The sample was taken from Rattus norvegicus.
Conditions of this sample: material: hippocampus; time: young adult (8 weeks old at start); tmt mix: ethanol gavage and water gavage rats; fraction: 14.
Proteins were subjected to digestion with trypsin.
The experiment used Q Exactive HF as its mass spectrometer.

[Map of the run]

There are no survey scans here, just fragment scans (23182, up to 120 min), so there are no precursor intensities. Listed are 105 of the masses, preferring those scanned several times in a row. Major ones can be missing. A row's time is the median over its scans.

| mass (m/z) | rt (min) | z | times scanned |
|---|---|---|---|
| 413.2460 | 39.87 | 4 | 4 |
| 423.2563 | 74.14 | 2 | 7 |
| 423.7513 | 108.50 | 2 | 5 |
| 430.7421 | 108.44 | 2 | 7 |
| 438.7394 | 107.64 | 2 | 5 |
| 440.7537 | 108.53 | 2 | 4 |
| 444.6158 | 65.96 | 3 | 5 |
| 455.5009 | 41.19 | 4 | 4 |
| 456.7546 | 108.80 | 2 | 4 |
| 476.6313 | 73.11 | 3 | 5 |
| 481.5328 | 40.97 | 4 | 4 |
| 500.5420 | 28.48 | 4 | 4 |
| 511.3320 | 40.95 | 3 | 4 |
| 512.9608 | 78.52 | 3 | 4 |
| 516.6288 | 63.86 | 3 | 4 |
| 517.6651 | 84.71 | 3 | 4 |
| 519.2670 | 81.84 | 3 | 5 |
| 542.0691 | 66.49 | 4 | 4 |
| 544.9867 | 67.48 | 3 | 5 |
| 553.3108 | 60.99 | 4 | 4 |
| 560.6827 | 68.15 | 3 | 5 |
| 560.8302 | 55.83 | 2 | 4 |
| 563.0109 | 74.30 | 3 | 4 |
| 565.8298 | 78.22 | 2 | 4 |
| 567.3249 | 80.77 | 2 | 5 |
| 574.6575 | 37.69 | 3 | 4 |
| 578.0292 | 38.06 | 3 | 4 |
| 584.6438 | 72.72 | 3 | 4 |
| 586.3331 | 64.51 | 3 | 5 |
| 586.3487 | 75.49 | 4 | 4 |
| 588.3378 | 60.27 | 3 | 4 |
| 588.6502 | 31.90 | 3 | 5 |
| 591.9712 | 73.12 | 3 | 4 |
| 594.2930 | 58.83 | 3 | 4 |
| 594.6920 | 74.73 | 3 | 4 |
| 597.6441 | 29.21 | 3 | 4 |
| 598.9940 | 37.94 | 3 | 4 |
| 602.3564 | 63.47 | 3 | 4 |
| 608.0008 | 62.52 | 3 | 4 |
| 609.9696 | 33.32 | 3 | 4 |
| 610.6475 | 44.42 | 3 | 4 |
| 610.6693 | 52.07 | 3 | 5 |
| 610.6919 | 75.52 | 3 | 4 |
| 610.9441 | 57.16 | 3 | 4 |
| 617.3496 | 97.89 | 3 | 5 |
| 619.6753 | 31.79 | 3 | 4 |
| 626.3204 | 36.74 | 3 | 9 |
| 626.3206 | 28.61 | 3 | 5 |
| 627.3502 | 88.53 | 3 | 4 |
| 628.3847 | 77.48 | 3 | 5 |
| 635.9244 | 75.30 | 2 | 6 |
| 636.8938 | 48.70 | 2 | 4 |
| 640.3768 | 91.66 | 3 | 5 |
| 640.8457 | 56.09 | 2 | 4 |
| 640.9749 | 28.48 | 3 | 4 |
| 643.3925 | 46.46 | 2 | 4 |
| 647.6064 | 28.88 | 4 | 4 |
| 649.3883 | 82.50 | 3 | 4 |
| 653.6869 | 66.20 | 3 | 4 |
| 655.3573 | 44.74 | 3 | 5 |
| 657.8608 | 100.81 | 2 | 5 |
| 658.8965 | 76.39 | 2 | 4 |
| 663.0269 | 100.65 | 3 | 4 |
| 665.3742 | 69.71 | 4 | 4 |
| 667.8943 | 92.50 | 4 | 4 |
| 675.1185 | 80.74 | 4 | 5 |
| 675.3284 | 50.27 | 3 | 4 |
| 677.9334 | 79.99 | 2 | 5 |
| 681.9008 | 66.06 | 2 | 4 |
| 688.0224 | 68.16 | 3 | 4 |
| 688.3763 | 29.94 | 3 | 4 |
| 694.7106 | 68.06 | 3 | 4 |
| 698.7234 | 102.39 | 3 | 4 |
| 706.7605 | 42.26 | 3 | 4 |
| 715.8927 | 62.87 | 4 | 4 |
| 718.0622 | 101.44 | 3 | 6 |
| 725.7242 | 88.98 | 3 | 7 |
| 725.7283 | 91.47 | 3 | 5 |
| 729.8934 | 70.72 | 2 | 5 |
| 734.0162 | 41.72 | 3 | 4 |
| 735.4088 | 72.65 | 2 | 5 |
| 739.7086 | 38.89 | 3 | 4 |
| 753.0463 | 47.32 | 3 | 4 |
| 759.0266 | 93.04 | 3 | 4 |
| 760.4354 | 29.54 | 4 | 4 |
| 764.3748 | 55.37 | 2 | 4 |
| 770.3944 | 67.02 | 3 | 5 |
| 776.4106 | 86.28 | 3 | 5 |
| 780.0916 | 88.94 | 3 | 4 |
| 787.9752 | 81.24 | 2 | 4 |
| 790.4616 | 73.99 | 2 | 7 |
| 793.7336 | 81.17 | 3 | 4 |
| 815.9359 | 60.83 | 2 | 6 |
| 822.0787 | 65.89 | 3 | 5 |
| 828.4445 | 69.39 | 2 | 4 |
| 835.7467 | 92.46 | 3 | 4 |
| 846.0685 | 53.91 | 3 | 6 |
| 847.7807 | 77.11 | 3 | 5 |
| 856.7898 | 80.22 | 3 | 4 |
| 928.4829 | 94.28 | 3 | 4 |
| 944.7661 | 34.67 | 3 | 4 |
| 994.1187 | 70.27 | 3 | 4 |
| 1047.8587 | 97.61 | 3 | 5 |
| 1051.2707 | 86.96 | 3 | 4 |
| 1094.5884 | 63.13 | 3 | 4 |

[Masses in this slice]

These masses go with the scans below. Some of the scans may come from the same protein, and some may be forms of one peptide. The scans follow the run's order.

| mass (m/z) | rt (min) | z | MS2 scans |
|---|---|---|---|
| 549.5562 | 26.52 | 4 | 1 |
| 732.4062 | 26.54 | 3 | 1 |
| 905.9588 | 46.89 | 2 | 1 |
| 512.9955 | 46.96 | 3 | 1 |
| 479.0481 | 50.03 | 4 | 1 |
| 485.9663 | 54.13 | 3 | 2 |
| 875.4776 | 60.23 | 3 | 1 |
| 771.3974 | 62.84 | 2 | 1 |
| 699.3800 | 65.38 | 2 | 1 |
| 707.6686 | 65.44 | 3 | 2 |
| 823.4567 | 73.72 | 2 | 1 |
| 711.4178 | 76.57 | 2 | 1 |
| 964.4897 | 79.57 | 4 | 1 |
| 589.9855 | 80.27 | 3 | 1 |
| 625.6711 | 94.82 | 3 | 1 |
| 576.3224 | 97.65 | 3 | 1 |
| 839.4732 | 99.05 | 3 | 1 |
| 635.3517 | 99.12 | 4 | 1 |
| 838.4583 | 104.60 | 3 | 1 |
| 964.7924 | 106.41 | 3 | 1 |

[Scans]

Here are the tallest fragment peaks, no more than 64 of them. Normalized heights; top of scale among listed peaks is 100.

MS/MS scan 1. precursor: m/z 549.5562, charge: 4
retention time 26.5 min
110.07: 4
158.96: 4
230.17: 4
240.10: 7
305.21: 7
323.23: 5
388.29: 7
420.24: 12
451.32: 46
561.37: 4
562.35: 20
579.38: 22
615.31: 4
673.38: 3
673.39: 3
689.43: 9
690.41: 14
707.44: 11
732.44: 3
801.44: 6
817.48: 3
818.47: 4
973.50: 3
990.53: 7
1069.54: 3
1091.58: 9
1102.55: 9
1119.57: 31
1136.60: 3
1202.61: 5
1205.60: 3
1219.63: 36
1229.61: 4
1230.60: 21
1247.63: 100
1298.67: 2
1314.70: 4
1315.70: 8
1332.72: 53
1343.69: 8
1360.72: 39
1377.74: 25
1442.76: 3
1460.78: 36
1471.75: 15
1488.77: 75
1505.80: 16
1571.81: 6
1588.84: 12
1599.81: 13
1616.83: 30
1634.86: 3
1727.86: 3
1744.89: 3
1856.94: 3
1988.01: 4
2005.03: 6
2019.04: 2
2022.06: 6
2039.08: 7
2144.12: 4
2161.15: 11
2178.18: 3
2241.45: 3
Putative peptide: (+304.21)-DRREEEQLQQQK(+304.21)
Reliability: 0.99
Fragment assignments: b7 1247.63, b9 1488.77, a8 1332.72, y1 451.32, b8 1360.72, a7 1219.63, a9 1460.78, b6 1119.57, b10 1616.83, y2 579.38, b7-NH3 1230.60, y2-NH3 562.35, b9-NH3 1471.75, y3-NH3 690.41, b10-NH3 1599.81, a10 1588.84, b1 420.24, y3 707.44, y3-H2O 689.43, a6 1091.58, b6-NH3 1102.55, b8-NH3 1343.69, intact tag 305.21, b5 990.53, b7-H2O^2 615.31, y4-NH3 818.47, y2-H2O 561.37, b7-H2O 1229.61, b5-NH3 973.50, b11-NH3 1727.86, b3 732.44, b11 1744.89, y4-H2O 817.48

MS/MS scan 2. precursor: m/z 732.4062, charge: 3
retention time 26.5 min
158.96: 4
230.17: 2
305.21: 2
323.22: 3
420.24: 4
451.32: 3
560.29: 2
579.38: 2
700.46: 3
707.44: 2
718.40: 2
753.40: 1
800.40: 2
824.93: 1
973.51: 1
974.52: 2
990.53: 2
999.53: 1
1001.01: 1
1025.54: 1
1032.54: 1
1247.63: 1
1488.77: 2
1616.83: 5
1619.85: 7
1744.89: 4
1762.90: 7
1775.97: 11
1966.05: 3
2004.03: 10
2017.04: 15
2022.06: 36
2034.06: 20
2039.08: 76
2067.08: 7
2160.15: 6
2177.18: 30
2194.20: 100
The same neutral mass as scan 1, in a different charge state and at about the same time. The peaks in common include that scan's b5, b7, b9, b10, b11, y1, y2 and y3.
Putative peptide: (+304.21)-DRREEEQLQQQK(+304.21)
Reliability: 0.90
Fragment assignments: y11 1775.97, b10 1616.83, b11 1744.89, b1 420.24, y1 451.32, b6^2 560.29, b9 1488.77, b5 990.53, y3 707.44, y2 579.38, intact tag 305.21, b10-NH3^2 800.40, b7 1247.63, b5-NH3 973.51

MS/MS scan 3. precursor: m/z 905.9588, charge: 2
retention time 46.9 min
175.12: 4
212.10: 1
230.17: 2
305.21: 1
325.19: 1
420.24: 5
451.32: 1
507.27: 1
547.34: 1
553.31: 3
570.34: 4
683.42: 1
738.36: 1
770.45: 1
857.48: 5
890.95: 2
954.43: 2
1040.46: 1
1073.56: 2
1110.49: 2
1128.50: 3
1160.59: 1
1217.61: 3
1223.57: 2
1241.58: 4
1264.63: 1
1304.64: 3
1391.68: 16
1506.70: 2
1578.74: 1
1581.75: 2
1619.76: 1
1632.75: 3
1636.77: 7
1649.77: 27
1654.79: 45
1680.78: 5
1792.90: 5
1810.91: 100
Putative peptide: (+304.21)-N(+0.98)SSGSSESSLPNLAR
Reliability: 0.99
Fragment assignments: p 1810.91, y14 1391.68, y8 857.48, b1 420.24, b10 1241.58, y5 570.34, y1 175.12, b9 1128.50, y13 1304.64, y12 1217.61, y5-NH3 553.31, b9-H2O 1110.49, b10-H2O 1223.57, b7 954.43, y10 1073.56, y6 683.42, b5 738.36, int(LPN) 325.19, intact tag 305.21, b2 507.27, y7 770.45, y11 1160.59, b14-NH3 1619.76

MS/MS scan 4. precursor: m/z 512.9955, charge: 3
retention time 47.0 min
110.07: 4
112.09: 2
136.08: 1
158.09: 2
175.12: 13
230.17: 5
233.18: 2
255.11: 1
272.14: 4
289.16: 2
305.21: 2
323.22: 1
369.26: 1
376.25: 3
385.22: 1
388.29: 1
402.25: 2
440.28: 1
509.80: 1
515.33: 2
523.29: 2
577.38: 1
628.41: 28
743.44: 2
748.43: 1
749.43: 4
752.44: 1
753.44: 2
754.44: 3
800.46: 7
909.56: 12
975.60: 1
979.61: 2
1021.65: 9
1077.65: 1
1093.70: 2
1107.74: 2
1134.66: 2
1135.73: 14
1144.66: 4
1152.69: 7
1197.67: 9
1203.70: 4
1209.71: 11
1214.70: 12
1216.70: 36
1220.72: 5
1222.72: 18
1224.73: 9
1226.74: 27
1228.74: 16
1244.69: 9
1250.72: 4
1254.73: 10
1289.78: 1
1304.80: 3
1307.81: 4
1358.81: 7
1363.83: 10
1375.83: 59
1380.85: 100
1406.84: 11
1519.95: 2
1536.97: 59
Putative peptide: (+304.21)-K(+304.21)GDLLLNR
Reliability: 0.99
Fragment assignments: p 1536.97, y5 628.41, b5 1135.73, y1 175.12, b3 909.56, y7 800.46, y2-NH3 272.14, a5 1107.74, y1-NH3 158.09, intact tag 305.21, y3 402.25, y6 743.44, y4 515.33, y2 289.16, R-NH3 immonium 112.09, y3-NH3 385.22, b1^2 369.26

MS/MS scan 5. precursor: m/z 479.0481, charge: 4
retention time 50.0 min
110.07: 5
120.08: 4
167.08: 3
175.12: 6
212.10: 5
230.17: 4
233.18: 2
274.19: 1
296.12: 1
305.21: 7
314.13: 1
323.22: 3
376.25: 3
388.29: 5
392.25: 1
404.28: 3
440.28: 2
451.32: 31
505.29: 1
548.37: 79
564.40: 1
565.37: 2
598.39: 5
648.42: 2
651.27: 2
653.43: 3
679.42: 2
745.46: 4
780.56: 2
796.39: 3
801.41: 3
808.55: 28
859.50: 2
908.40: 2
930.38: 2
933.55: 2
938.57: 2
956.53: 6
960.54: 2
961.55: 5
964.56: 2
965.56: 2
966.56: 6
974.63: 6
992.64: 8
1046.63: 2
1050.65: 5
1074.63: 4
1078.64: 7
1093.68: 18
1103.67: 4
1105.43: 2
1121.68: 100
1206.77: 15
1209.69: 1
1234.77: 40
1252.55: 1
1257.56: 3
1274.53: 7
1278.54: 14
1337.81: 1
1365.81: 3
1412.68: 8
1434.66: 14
Putative peptide: (+304.21)-AK(+304.21)PSELMPK(+304.21)
Reliability: 0.99
Fragment assignments: b5 1121.68, y2 548.37, b6 1234.77, y1 451.32, b2 808.55, a5 1093.68, a6 1206.77, b4 992.64, intact tag 305.21, b4-H2O 974.63, b5-H2O 1103.67, b1 376.25, b7 1365.81, y3 679.42, a2 780.56, int(PSE) 314.13, int(PSE-H2O) 296.12, a7 1337.81

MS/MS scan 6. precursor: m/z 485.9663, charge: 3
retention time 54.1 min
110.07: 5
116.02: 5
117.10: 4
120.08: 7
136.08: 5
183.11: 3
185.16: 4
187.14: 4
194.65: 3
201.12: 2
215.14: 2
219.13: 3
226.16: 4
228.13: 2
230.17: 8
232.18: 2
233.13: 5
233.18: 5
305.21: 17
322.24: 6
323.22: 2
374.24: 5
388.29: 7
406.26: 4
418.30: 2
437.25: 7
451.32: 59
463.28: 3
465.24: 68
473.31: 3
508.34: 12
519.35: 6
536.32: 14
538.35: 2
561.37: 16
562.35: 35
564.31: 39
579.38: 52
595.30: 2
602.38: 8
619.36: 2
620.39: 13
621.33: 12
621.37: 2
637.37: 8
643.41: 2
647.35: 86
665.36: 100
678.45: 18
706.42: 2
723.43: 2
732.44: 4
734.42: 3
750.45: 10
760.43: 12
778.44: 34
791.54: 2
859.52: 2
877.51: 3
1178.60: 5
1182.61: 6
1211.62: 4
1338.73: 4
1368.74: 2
Putative peptide: (+304.21)-C(+57.02)VTLVQK(+304.21)
Reliability: 0.99
Fragment assignments: b3 665.36, b3-H2O 647.35, b1 465.24, y1 451.32, y2 579.38, b2 564.31, y2-NH3 562.35, b4 778.44, y3 678.45, intact tag 305.21, y2-H2O 561.37, a2 536.32, b4-H2O 760.43, a4 750.45, a3 637.37, a1 437.25, int(TL-CO) 187.14, y1^2 226.16, b5 877.51, int(VT-H2O) 183.11, y4 791.54, int(VQ) 228.13, int(VT) 201.12, int(TL) 215.14

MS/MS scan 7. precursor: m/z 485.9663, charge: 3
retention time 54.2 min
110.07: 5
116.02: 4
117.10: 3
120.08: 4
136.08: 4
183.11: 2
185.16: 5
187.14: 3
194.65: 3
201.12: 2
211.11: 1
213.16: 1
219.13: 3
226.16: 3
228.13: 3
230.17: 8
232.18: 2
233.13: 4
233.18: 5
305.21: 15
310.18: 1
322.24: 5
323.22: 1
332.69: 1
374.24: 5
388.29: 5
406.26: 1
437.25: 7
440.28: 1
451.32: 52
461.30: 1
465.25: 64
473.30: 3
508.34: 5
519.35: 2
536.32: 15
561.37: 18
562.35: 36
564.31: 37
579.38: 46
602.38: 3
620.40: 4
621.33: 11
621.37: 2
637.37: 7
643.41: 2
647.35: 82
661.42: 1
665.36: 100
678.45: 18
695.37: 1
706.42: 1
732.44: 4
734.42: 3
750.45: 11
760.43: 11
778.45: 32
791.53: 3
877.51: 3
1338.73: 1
The same precursor as scan 6 and at about the same time. Recurring here: scan 6's b3, b4, b5, y1, y1^2, y2, y3 and y4.
Putative peptide: (+304.21)-C(+57.02)VTLVQK(+304.21)
Reliability: 0.99
Fragment assignments: b3 665.36, b3-H2O 647.35, b1 465.25, y1 451.32, y2 579.38, b2 564.31, y2-NH3 562.35, b4 778.45, y3 678.45, y2-H2O 561.37, intact tag 305.21, a2 536.32, b4-H2O 760.43, a4 750.45, a1 437.25, a3 637.37, int(LV-CO) 185.16, y1^2 226.16, b5 877.51, y4 791.53, int(VQ) 228.13, int(VT-H2O) 183.11, int(VT) 201.12, y3-NH3 661.42, int(LV) 213.16

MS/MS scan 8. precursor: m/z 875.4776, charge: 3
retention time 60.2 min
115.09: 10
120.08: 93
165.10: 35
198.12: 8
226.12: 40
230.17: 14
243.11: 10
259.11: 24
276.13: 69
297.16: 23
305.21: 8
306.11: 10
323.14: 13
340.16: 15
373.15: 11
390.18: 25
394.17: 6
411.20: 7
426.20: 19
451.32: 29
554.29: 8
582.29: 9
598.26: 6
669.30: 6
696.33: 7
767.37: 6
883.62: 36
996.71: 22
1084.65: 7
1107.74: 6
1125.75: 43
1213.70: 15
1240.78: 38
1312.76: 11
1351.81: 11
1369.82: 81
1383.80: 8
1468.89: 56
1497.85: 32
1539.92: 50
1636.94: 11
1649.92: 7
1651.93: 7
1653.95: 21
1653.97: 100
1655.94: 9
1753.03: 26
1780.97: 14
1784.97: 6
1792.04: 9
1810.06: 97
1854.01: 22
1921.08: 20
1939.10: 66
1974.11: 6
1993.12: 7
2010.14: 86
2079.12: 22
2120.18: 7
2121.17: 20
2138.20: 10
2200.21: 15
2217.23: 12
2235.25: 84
Putative peptide: FQNPQAEGVNAVEDEIK(+304.21)K(+304.21)
Reliability: 0.99
Fragment assignments: y9 1653.97, y11 1810.06, F immonium 120.08, y13 2010.14, y15 2235.25, y6 1369.82, b2 276.13, y12 1939.10, y7 1468.89, y8 1539.92, y4 1125.75, int(PQ) 226.12, y5 1240.78, y2 883.62, y1 451.32, y10 1753.03, b3 390.18, b2-NH3 259.11, int(PQA) 297.16, y3 996.71, y14-NH3 2121.17, y12-H2O 1921.08, int(PQAE) 426.20, int(QNP) 340.16, y15-H2O 2217.23, b3-NH3 373.15, y9-NH3 1636.94, y6-H2O 1351.81, int(QN) 243.11, y14 2138.20, int(PQAEGV) 582.29, y11-H2O 1792.04, int(PQ-CO) 198.12, intact tag 305.21, y13-NH3 1993.12, y14-H2O 2120.18, int(NPQA) 411.20, y4-H2O 1107.74, b5-NH3 598.26, b6-NH3 669.30

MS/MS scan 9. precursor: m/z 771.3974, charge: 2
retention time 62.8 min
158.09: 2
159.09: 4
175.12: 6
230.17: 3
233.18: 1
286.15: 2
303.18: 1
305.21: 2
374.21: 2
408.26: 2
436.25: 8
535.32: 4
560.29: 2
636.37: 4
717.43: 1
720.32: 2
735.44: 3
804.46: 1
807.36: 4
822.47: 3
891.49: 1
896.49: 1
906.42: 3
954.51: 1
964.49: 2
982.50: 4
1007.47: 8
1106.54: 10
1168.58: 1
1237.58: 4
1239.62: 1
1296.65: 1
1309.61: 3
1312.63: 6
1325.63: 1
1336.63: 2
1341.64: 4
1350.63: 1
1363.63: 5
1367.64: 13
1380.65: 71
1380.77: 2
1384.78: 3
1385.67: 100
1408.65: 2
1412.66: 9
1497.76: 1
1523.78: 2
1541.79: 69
Putative peptide: (+304.21)-MVTVSC(+57.02)WAGAR
Reliability: 0.99
Fragment assignments: p 1541.79, y10 1106.54, y9 1007.47, b1 436.25, y1 175.12, W immonium 159.09, b6 982.50, b2 535.32, y7 807.36, b3 636.37, y8 906.42, b4 735.44, b5 822.47, a1 408.26, intact tag 305.21, y5 560.29, y1-NH3 158.09, y3-NH3 286.15, b6-H2O 964.49, y6 720.32, y4 374.21, b9 1296.65, b7 1168.58, b4-H2O 717.43, y3 303.18, b5-H2O 804.46, a6 954.51, b8 1239.62

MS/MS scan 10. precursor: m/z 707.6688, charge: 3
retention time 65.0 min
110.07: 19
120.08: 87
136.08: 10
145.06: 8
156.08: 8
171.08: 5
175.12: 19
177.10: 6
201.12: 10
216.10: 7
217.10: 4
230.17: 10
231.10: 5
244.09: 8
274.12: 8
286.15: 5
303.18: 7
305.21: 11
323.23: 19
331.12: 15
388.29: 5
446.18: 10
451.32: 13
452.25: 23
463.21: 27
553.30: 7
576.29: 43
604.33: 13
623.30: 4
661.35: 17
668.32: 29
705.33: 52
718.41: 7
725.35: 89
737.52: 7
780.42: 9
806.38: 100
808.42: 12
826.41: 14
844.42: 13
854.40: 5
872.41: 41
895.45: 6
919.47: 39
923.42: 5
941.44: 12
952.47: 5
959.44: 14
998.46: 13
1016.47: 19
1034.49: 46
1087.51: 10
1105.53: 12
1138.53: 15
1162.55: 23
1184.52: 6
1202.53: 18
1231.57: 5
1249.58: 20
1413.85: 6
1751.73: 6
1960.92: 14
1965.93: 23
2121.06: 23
Putative peptide: not identified

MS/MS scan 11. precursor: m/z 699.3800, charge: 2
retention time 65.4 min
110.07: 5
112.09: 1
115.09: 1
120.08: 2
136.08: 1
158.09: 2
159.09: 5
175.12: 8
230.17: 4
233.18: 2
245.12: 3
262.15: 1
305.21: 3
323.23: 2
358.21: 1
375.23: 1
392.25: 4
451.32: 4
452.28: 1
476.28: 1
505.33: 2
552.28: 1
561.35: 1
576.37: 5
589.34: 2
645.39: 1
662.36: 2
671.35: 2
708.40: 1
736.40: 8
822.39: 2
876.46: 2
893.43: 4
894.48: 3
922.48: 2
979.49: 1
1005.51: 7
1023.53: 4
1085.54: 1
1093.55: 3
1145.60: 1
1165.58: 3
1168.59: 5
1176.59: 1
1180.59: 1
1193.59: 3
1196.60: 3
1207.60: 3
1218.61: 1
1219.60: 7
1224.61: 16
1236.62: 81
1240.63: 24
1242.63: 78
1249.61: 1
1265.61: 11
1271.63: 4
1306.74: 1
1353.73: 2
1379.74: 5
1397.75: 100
Putative peptide: (+304.21)-SIAC(+57.02)WTLSR
Reliability: 0.90
Fragment assignments: p 1397.75, y1 175.12, b4 736.40, b6-H2O 1005.51, W immonium 159.09, b3 576.37, b6 1023.53, b1 392.25, y7 893.43, a5 894.48, intact tag 305.21, y2-NH3 245.12, b2 505.33, b5 922.48, y5 662.36, y6 822.39, y1-NH3 158.09, y2 262.15, y4 476.28, y3 375.23, y3-NH3 358.21, a4 708.40, R-NH3 immonium 112.09

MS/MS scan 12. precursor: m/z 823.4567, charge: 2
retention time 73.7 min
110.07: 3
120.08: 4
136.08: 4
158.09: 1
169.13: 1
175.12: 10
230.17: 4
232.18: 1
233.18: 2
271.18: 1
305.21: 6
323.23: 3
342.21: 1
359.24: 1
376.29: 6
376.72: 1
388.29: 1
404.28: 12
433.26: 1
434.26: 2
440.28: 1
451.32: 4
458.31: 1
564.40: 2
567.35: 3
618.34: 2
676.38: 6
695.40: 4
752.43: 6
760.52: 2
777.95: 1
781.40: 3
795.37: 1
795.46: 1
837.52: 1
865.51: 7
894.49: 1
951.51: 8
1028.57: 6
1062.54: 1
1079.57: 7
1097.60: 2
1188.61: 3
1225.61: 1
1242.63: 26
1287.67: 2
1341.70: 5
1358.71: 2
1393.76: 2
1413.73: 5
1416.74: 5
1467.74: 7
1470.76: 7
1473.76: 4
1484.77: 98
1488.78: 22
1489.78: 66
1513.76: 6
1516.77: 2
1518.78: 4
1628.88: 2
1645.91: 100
Putative peptide: (+304.21)-VYQGLYC(+57.02)VAIR
Reliability: 0.99
Fragment assignments: p 1645.91, y10 1242.63, b1 404.28, y1 175.12, y8 951.51, b5 865.51, y9 1079.57, intact tag 305.21, a1 376.29, b4 752.43, b6 1028.57, Y immonium 136.08, b3 695.40, b7 1188.61, b2 567.35, y6 781.40, b9 1358.71, y5 618.34, b8 1287.67, y3 359.24, y9-NH3 1062.54, y4 458.31, y2-NH3 271.18, a5 837.52, y7 894.49, y1-NH3 158.09, y3-NH3 342.21, y10-NH3 1225.61

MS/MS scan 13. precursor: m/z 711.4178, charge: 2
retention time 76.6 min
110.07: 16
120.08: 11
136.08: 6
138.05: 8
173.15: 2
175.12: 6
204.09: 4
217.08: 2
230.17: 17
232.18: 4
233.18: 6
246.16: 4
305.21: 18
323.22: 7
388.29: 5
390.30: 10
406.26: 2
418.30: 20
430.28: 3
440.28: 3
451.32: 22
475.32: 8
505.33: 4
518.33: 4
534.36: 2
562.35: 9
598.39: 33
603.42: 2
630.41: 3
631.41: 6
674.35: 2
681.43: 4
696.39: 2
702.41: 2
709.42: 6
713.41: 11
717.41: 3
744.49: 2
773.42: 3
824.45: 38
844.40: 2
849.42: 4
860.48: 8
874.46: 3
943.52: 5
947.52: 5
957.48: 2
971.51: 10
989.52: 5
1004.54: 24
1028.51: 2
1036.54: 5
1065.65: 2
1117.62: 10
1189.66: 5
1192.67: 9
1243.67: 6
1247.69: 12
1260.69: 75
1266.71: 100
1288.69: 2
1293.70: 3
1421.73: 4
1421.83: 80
Putative peptide: (+304.21)-LGSFDFK(+304.21)
Reliability: 0.99
Fragment assignments: p 1421.83, b5 824.45, y2 598.39, y6 1004.54, y1 451.32, b1 418.30, intact tag 305.21, F immonium 120.08, y3 713.41, a1 390.30, b6 971.51, b3 562.35, y4 860.48, b2 475.32, b4 709.42, a6 943.52, y5 947.52, a4 681.43, a3 534.36, y3-NH3 696.39, p-H2O^2 702.41
Likely co-fragmented peptide: (+304.21)-GVGIISEGNETVEDIAAR, charge 3, m/z 712.05; its peaks: y1 175.12, y2 246.16, y4 430.28, b3 518.33, b4 631.41, y6 674.35, b5 744.49, y7 773.42, y8 874.46

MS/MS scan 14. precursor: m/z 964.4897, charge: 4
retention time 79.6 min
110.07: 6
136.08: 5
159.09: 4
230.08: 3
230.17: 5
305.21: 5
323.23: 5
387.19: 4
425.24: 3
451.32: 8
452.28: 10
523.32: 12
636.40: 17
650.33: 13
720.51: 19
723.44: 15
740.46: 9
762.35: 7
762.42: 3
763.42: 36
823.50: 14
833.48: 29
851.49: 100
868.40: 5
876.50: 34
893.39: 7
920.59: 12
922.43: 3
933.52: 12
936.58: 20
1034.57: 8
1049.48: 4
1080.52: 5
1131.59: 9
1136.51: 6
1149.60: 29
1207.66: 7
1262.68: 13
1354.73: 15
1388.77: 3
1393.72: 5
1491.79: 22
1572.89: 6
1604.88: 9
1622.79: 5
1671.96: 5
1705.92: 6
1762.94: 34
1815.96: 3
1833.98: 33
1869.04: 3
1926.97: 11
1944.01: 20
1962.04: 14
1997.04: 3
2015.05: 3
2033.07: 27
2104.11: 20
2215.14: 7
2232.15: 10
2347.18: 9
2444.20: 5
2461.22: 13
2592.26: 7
Putative peptide: (+304.21)-ESELLGTDLMNDEAAQAGTLHFNEEDLRK(+304.21)
Reliability: 0.99
Fragment assignments: b4 763.42, y12 1762.94, b5 876.50, y13 1833.98, b8 1149.60, y15 2033.07, y9 1491.79, y14-H2O 1944.01, y16 2104.11, y3 720.51, y8 1354.73, y14 1962.04, b3 650.33, b9 1262.68, b6 933.52, y10 1604.88, b8-H2O 1131.59, y1 451.32, b7 1034.57, y17-H2O 2215.14, y7 1207.66, y11 1705.92, H immonium 110.07, b10 1393.72, y19-H2O 2444.20, intact tag 305.21, b12 1622.79, int(LGTD) 387.19, y13-H2O 1815.96, y15-H2O 2015.05, int(ND) 230.08

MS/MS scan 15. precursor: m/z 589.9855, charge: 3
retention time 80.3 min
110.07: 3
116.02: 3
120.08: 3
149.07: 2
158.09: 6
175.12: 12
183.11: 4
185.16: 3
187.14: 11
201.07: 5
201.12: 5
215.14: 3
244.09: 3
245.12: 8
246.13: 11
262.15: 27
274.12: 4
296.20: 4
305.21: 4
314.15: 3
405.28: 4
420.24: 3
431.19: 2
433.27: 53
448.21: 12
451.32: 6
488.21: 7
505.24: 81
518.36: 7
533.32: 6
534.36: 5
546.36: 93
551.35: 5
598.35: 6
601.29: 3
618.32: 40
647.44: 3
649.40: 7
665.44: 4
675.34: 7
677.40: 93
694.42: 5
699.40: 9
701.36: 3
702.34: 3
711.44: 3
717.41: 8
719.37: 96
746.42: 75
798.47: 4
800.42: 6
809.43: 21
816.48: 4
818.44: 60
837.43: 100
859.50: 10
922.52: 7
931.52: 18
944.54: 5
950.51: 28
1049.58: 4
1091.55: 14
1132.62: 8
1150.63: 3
Putative peptide: (+304.21)-QLMC(+57.02)IVTLGGESR
Reliability: 0.99
Fragment assignments: b4 837.43, y7 719.37, b2 546.36, b3 677.40, y5 505.24, y8 818.44, b1 433.27, y6 618.32, b5 950.51, y2 262.15, a4 809.43, y9 931.52, y10 1091.55, y4 448.21, y1 175.12, int(TL-CO) 187.14, int(C(+57.02)I-CO) 246.13, y2-NH3 245.12, b7-H2O 1132.62, a3 649.40, y5-NH3 488.21, a5 922.52, a2 518.36, y1-NH3 158.09, y8-H2O 800.42, int(VT) 201.12, int(VT-H2O) 183.11, a1 405.28, intact tag 305.21, int(C(+57.02)I) 274.12, b6 1049.58, int(TL) 215.14, int(GGE) 244.09, y7-NH3 702.34, b7 1150.63, y6-NH3 601.29, y7-H2O 701.36, y4-NH3 431.19

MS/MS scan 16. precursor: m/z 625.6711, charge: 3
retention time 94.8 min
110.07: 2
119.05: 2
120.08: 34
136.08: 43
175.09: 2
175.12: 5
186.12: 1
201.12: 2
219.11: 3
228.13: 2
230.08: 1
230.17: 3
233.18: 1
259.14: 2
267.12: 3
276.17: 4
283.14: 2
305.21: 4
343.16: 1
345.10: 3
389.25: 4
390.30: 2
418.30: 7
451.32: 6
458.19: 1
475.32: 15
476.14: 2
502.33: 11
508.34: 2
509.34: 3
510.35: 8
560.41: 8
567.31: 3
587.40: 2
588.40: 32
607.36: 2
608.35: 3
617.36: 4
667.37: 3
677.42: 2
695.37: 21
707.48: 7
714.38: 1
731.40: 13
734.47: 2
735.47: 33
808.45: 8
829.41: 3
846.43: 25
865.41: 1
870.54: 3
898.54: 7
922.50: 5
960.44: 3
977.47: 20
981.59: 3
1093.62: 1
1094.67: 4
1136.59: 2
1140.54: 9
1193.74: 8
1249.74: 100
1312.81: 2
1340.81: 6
Putative peptide: (+304.21)-IGLFYMDNDLITR
Reliability: 0.99
Fragment assignments: Y immonium 136.08, F immonium 120.08, b4 735.47, b3 588.40, y7 846.43, y8 977.47, b2 475.32, y6 731.40, y4 502.33, y9 1140.54, a3 560.41, b5 898.54, a4 707.48, b1 418.30, y1 175.12, y3 389.25, y2 276.17, y5 617.36, intact tag 305.21, y7-NH3 829.41, y8-NH3 960.44, int(DND) 345.10, a5 870.54, a1 390.30, y2-NH3 259.14, int(MDND) 476.14, y6-NH3 714.38, int(NDL) 343.16, int(DN) 230.08, y3-H2O^2 186.12, int(DNDL) 458.19

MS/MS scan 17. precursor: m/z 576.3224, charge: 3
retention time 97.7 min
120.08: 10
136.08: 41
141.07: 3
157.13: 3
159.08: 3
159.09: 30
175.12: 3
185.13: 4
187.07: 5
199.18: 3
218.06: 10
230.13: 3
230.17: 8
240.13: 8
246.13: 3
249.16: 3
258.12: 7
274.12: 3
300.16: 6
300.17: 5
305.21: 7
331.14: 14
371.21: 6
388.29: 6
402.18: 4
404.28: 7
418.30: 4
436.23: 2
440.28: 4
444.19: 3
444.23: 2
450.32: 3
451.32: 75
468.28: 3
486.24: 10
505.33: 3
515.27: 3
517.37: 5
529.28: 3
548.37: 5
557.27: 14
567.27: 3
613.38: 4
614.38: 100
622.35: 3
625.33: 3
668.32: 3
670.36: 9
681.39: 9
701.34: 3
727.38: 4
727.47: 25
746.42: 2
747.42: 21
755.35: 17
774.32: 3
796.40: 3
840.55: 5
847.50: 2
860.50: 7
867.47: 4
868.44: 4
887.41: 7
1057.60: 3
Putative peptide: ADIWALGC(+57.02)LLYK(+304.21)
Reliability: 0.99
Fragment assignments: y2 614.38, y1 451.32, Y immonium 136.08, W immonium 159.09, y3 727.47, b5 557.27, int(LGC(+57.02)) 331.14, b4 486.24, int(GC(+57.02)) 218.06, b6 670.36, int(WA) 258.12, intact tag 305.21, b8 887.41, b3 300.16, int(IWA) 371.21, y4 840.55, int(IW) 300.17, b2 187.07, int(ALGC(+57.02)) 402.18, b7 727.38, int(AL) 185.13, a5 529.28, y6 1057.60, int(C(+57.02)L) 274.12, int(C(+57.02)L-CO) 246.13, a2 159.08, int(AL-CO) 157.13, int(WA-CO) 230.13, int(LGC(+57.02)L) 444.23

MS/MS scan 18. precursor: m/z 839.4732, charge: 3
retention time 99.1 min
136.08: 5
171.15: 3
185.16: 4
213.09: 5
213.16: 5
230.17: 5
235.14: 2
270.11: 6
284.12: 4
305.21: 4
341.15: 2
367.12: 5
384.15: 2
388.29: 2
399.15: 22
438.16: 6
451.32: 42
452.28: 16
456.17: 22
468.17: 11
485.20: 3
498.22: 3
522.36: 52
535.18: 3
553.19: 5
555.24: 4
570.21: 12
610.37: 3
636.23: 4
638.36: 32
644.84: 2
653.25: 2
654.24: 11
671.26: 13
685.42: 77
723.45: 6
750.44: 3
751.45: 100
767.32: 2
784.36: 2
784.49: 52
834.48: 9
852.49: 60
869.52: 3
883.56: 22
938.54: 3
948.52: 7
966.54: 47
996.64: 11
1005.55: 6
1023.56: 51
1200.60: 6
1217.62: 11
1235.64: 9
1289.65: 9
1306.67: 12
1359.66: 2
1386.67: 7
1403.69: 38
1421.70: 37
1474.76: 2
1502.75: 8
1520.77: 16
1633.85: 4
Putative peptide: (+304.21)-FWITNGPDADVLVVYAK(+304.21)
Reliability: 0.99
Fragment assignments: b3 751.45, y3 685.42, b4 852.49, y4 784.49, y2 522.36, b6 1023.56, b5 966.54, y1 451.32, b10-H2O 1403.69, b10 1421.70, b2 638.36, int(PDAD) 399.15, y5 883.56, b1 452.28, b11 1520.77, b9 1306.67, b8-H2O 1217.62, y6 996.64, b4-H2O 834.48, b9-NH3 1289.65, b8 1235.64, b11-H2O 1502.75, b5-H2O 948.52, b6-H2O 1005.55, a3 723.45, int(GPD) 270.11, int(VL) 213.16, Y immonium 136.08, int(PD) 213.09, intact tag 305.21, int(VL-CO) 185.16, int(PDA) 284.12, b12 1633.85, a2 610.37, a5 938.54, int(PDADV) 498.22, int(NGPD) 384.15, int(GPDA) 341.15

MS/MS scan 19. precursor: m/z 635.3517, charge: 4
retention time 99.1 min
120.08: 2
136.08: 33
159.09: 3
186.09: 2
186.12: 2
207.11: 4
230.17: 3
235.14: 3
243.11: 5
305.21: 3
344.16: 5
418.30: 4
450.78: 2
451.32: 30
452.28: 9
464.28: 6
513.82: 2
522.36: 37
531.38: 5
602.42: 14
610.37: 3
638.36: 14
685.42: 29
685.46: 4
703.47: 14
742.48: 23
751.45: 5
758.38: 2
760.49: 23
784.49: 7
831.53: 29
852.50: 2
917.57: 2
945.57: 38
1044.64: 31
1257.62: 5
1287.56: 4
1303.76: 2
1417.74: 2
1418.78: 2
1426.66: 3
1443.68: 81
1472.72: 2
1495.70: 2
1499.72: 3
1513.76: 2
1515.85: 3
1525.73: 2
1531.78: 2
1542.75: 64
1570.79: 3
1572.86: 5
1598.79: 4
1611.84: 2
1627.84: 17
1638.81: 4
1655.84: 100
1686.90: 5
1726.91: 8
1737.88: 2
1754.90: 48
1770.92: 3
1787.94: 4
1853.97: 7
Relative to scan 18, the neutral mass is about 21.98 Da heavier. Shared peaks include that scan's b1, b2, b3, b4, y1, y2, y3 and y4. Shifted by that mass: that scan's b8 to 1257.62, b10 to 1443.68, b11 to 1542.75, b12 to 1655.84.
Putative peptide: (+304.21)-FWITNGPDADVLVVYAK(+304.21) with a sodium ion in place of a proton (+21.982 Da) (unlocalised)
Reliability: 0.90
Fragment assignments: b12 1655.84, b10 1443.68, b11 1542.75, b13 1754.90, y2 522.36, Y immonium 136.08, y1 451.32, y3 685.42, a12 1627.84, b2 638.36, b1 452.28, a13 1726.91, b14 1853.97, y4 784.49, b3 751.45, y12 1572.86, y13 1686.90, b8 1257.62, b12-NH3 1638.81, y14 1787.94, b10-NH3 1426.66, a2 610.37, intact tag 305.21, y11 1515.85, W immonium 159.09, y14-NH3 1770.92, b11-NH3 1525.73, F immonium 120.08, b4 852.50, b13-NH3 1737.88, y10 1418.78

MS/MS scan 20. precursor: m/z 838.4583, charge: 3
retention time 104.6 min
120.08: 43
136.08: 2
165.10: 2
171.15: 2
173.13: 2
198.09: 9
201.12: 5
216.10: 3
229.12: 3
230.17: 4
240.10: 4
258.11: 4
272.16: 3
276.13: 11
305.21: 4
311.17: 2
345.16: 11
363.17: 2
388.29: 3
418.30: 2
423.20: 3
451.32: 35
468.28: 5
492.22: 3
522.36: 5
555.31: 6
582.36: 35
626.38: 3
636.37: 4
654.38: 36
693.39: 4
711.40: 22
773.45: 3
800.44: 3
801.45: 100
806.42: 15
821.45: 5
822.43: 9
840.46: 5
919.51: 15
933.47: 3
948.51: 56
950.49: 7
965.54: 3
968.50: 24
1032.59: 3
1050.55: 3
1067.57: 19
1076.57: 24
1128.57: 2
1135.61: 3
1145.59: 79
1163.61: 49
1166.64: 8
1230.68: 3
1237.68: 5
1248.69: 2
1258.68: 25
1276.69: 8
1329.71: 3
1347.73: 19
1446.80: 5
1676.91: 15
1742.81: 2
Putative peptide: (+304.21)-YSVFFQSLAVVEQEMK(+304.21)
Reliability: 0.99
Fragment assignments: b4 801.45, b7-H2O 1145.59, b5 948.51, b7 1163.61, F immonium 120.08, b3 654.38, y1 451.32, y2 582.36, b8-H2O 1258.68, b6 1076.57, y5 968.50, y3 711.40, b9 1347.73, y6 1067.57, int(FQ) 276.13, int(FQS-H2O) 345.16, y4-NH3 822.43, int(QS-H2O) 198.09, b8 1276.69, y7 1166.64, y5-H2O 950.49, b2 555.31, y4-H2O 821.45, y8 1237.68, b1 468.28, int(SL) 201.12, b10 1446.80, b3-H2O 636.37, int(EQ) 258.11, int(EQ-H2O) 240.10, intact tag 305.21, y3-H2O 693.39, a4 773.45, int(VE) 229.12, int(SLA) 272.16, b9-H2O 1329.71, int(FFQ) 423.20, y6-NH3 1050.55, a7 1135.61, a3 626.38, int(QS) 216.10, Y immonium 136.08, int(FQS) 363.17, int(SL-CO) 173.13, a8 1248.69

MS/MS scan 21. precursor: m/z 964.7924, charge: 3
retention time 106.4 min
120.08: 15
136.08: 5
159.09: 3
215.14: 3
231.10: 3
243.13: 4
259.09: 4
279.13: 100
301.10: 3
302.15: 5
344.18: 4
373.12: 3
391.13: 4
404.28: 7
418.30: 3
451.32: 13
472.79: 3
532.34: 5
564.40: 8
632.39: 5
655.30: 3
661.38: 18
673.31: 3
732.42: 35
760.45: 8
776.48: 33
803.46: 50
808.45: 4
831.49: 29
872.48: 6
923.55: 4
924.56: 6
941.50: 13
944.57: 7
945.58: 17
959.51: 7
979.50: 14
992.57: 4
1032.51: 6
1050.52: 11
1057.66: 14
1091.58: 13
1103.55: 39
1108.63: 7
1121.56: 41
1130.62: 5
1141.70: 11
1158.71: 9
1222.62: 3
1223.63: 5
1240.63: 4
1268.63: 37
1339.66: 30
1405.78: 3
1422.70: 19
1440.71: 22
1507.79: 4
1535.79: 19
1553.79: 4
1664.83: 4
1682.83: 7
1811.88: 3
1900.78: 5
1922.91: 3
Putative peptide: (+304.21)-VQEAAC(+57.02)SAFATLEEEAC(+57.02)TELVPY
Reliability: 0.99
Fragment assignments: y2 279.13, b5 803.46, b8 1121.56, b8-H2O 1103.55, b9 1268.63, b4 732.42, b10 1339.66, b11 1440.71, b12-H2O 1535.79, b11-H2O 1422.70, b3 661.38, F immonium 120.08, b7 1050.52, b1 404.28, b13 1682.83, b7-H2O 1032.51, b2 532.34, Y immonium 136.08, b13-H2O 1664.83, int(TLE) 344.18, b12 1553.79, int(C(+57.02)TE) 391.13, int(LE) 243.13, int(EE) 259.09, a9 1240.63, int(TE) 231.10, int(TL) 215.14, b15-H2O 1922.91, int(C(+57.02)TE-H2O) 373.12, b14 1811.88

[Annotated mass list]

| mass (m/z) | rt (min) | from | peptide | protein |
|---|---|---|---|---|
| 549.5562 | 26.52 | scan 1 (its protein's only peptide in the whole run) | (+304.21)-DRREEEQLQQQK(+304.21) | Usp8 (rests on one peptide) |
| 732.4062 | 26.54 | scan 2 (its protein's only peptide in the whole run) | (+304.21)-DRREEEQLQQQK(+304.21) | Usp8 (rests on one peptide) |
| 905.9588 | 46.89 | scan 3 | (+304.21)-N(+0.98)SSGSSESSLPNLAR | Aak1 |
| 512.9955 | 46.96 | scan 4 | (+304.21)-K(+304.21)GDLLLNR | Psmd6 |
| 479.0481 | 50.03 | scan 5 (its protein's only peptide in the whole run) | (+304.21)-AK(+304.21)PSELMPK(+304.21) | Washc5 (rests on one peptide) |
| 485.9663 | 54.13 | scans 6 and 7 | (+304.21)-C(+57.02)VTLVQK(+304.21) | Tnpo2 |
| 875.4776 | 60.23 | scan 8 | FQNPQAEGVNAVEDEIK(+304.21)K(+304.21) | Aak1 |
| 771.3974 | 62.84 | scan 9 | (+304.21)-MVTVSC(+57.02)WAGAR | Icam5 |
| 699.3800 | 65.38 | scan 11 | (+304.21)-SIAC(+57.02)WTLSR | Tnpo2 |
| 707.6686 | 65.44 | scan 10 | no label | - |
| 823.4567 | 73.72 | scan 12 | (+304.21)-VYQGLYC(+57.02)VAIR | Psmd6 |
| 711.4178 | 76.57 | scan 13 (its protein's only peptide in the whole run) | (+304.21)-LGSFDFK(+304.21) | Tm7sf2 (rests on one peptide) |
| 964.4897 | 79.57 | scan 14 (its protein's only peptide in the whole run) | (+304.21)-ESELLGTDLMNDEAAQAGTLHFNEEDLRK(+304.21) | Pdyn (rests on one peptide) |
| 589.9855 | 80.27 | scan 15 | (+304.21)-QLMC(+57.02)IVTLGGESR | Icam5 |
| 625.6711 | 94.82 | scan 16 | (+304.21)-IGLFYMDNDLITR | Psmd6 |
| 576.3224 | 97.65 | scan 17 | ADIWALGC(+57.02)LLYK(+304.21) | Aak1 |
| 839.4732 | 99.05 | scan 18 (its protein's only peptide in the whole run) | (+304.21)-FWITNGPDADVLVVYAK(+304.21) | Ivd (rests on one peptide) |
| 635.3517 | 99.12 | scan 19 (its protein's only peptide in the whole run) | (+304.21)-FWITNGPDADVLVVYAK(+304.21) + a sodium ion in place of a proton (+21.982 Da) (site open) | Ivd (rests on one peptide) |
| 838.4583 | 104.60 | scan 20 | (+304.21)-YSVFFQSLAVVEQEMK(+304.21) | Psmd6 |
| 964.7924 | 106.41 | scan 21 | (+304.21)-VQEAAC(+57.02)SAFATLEEEAC(+57.02)TELVPY | Tnpo2 |

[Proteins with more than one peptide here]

- Scans 3, 8 and 17: 3 peptides of AP2-associated protein kinase 1 (Aak1, P0C1X8). These scans cover residues 202-219, 243-254 and 937-951 of its 962 residues.
- Scans 4, 12, 16 and 20: 4 peptides of 26S proteasome non-ATPase regulatory subunit 6 (Psmd6, Q6PCT9). These scans cover residues 147-159, 182-192, 268-283 and 372-379 of its 389 residues.
- Scans 6, 7, 11 and 21: 3 peptides of Transportin 2 (Tnpo2, D3ZER6). These scans cover residues 453-461, 493-515 and 609-615 of its 913 residues.
- Scans 9 and 15: 2 peptides of Intercellular adhesion molecule 5 (Icam5, D4A435). These scans cover residues 299-311 and 339-349 of its 917 residues.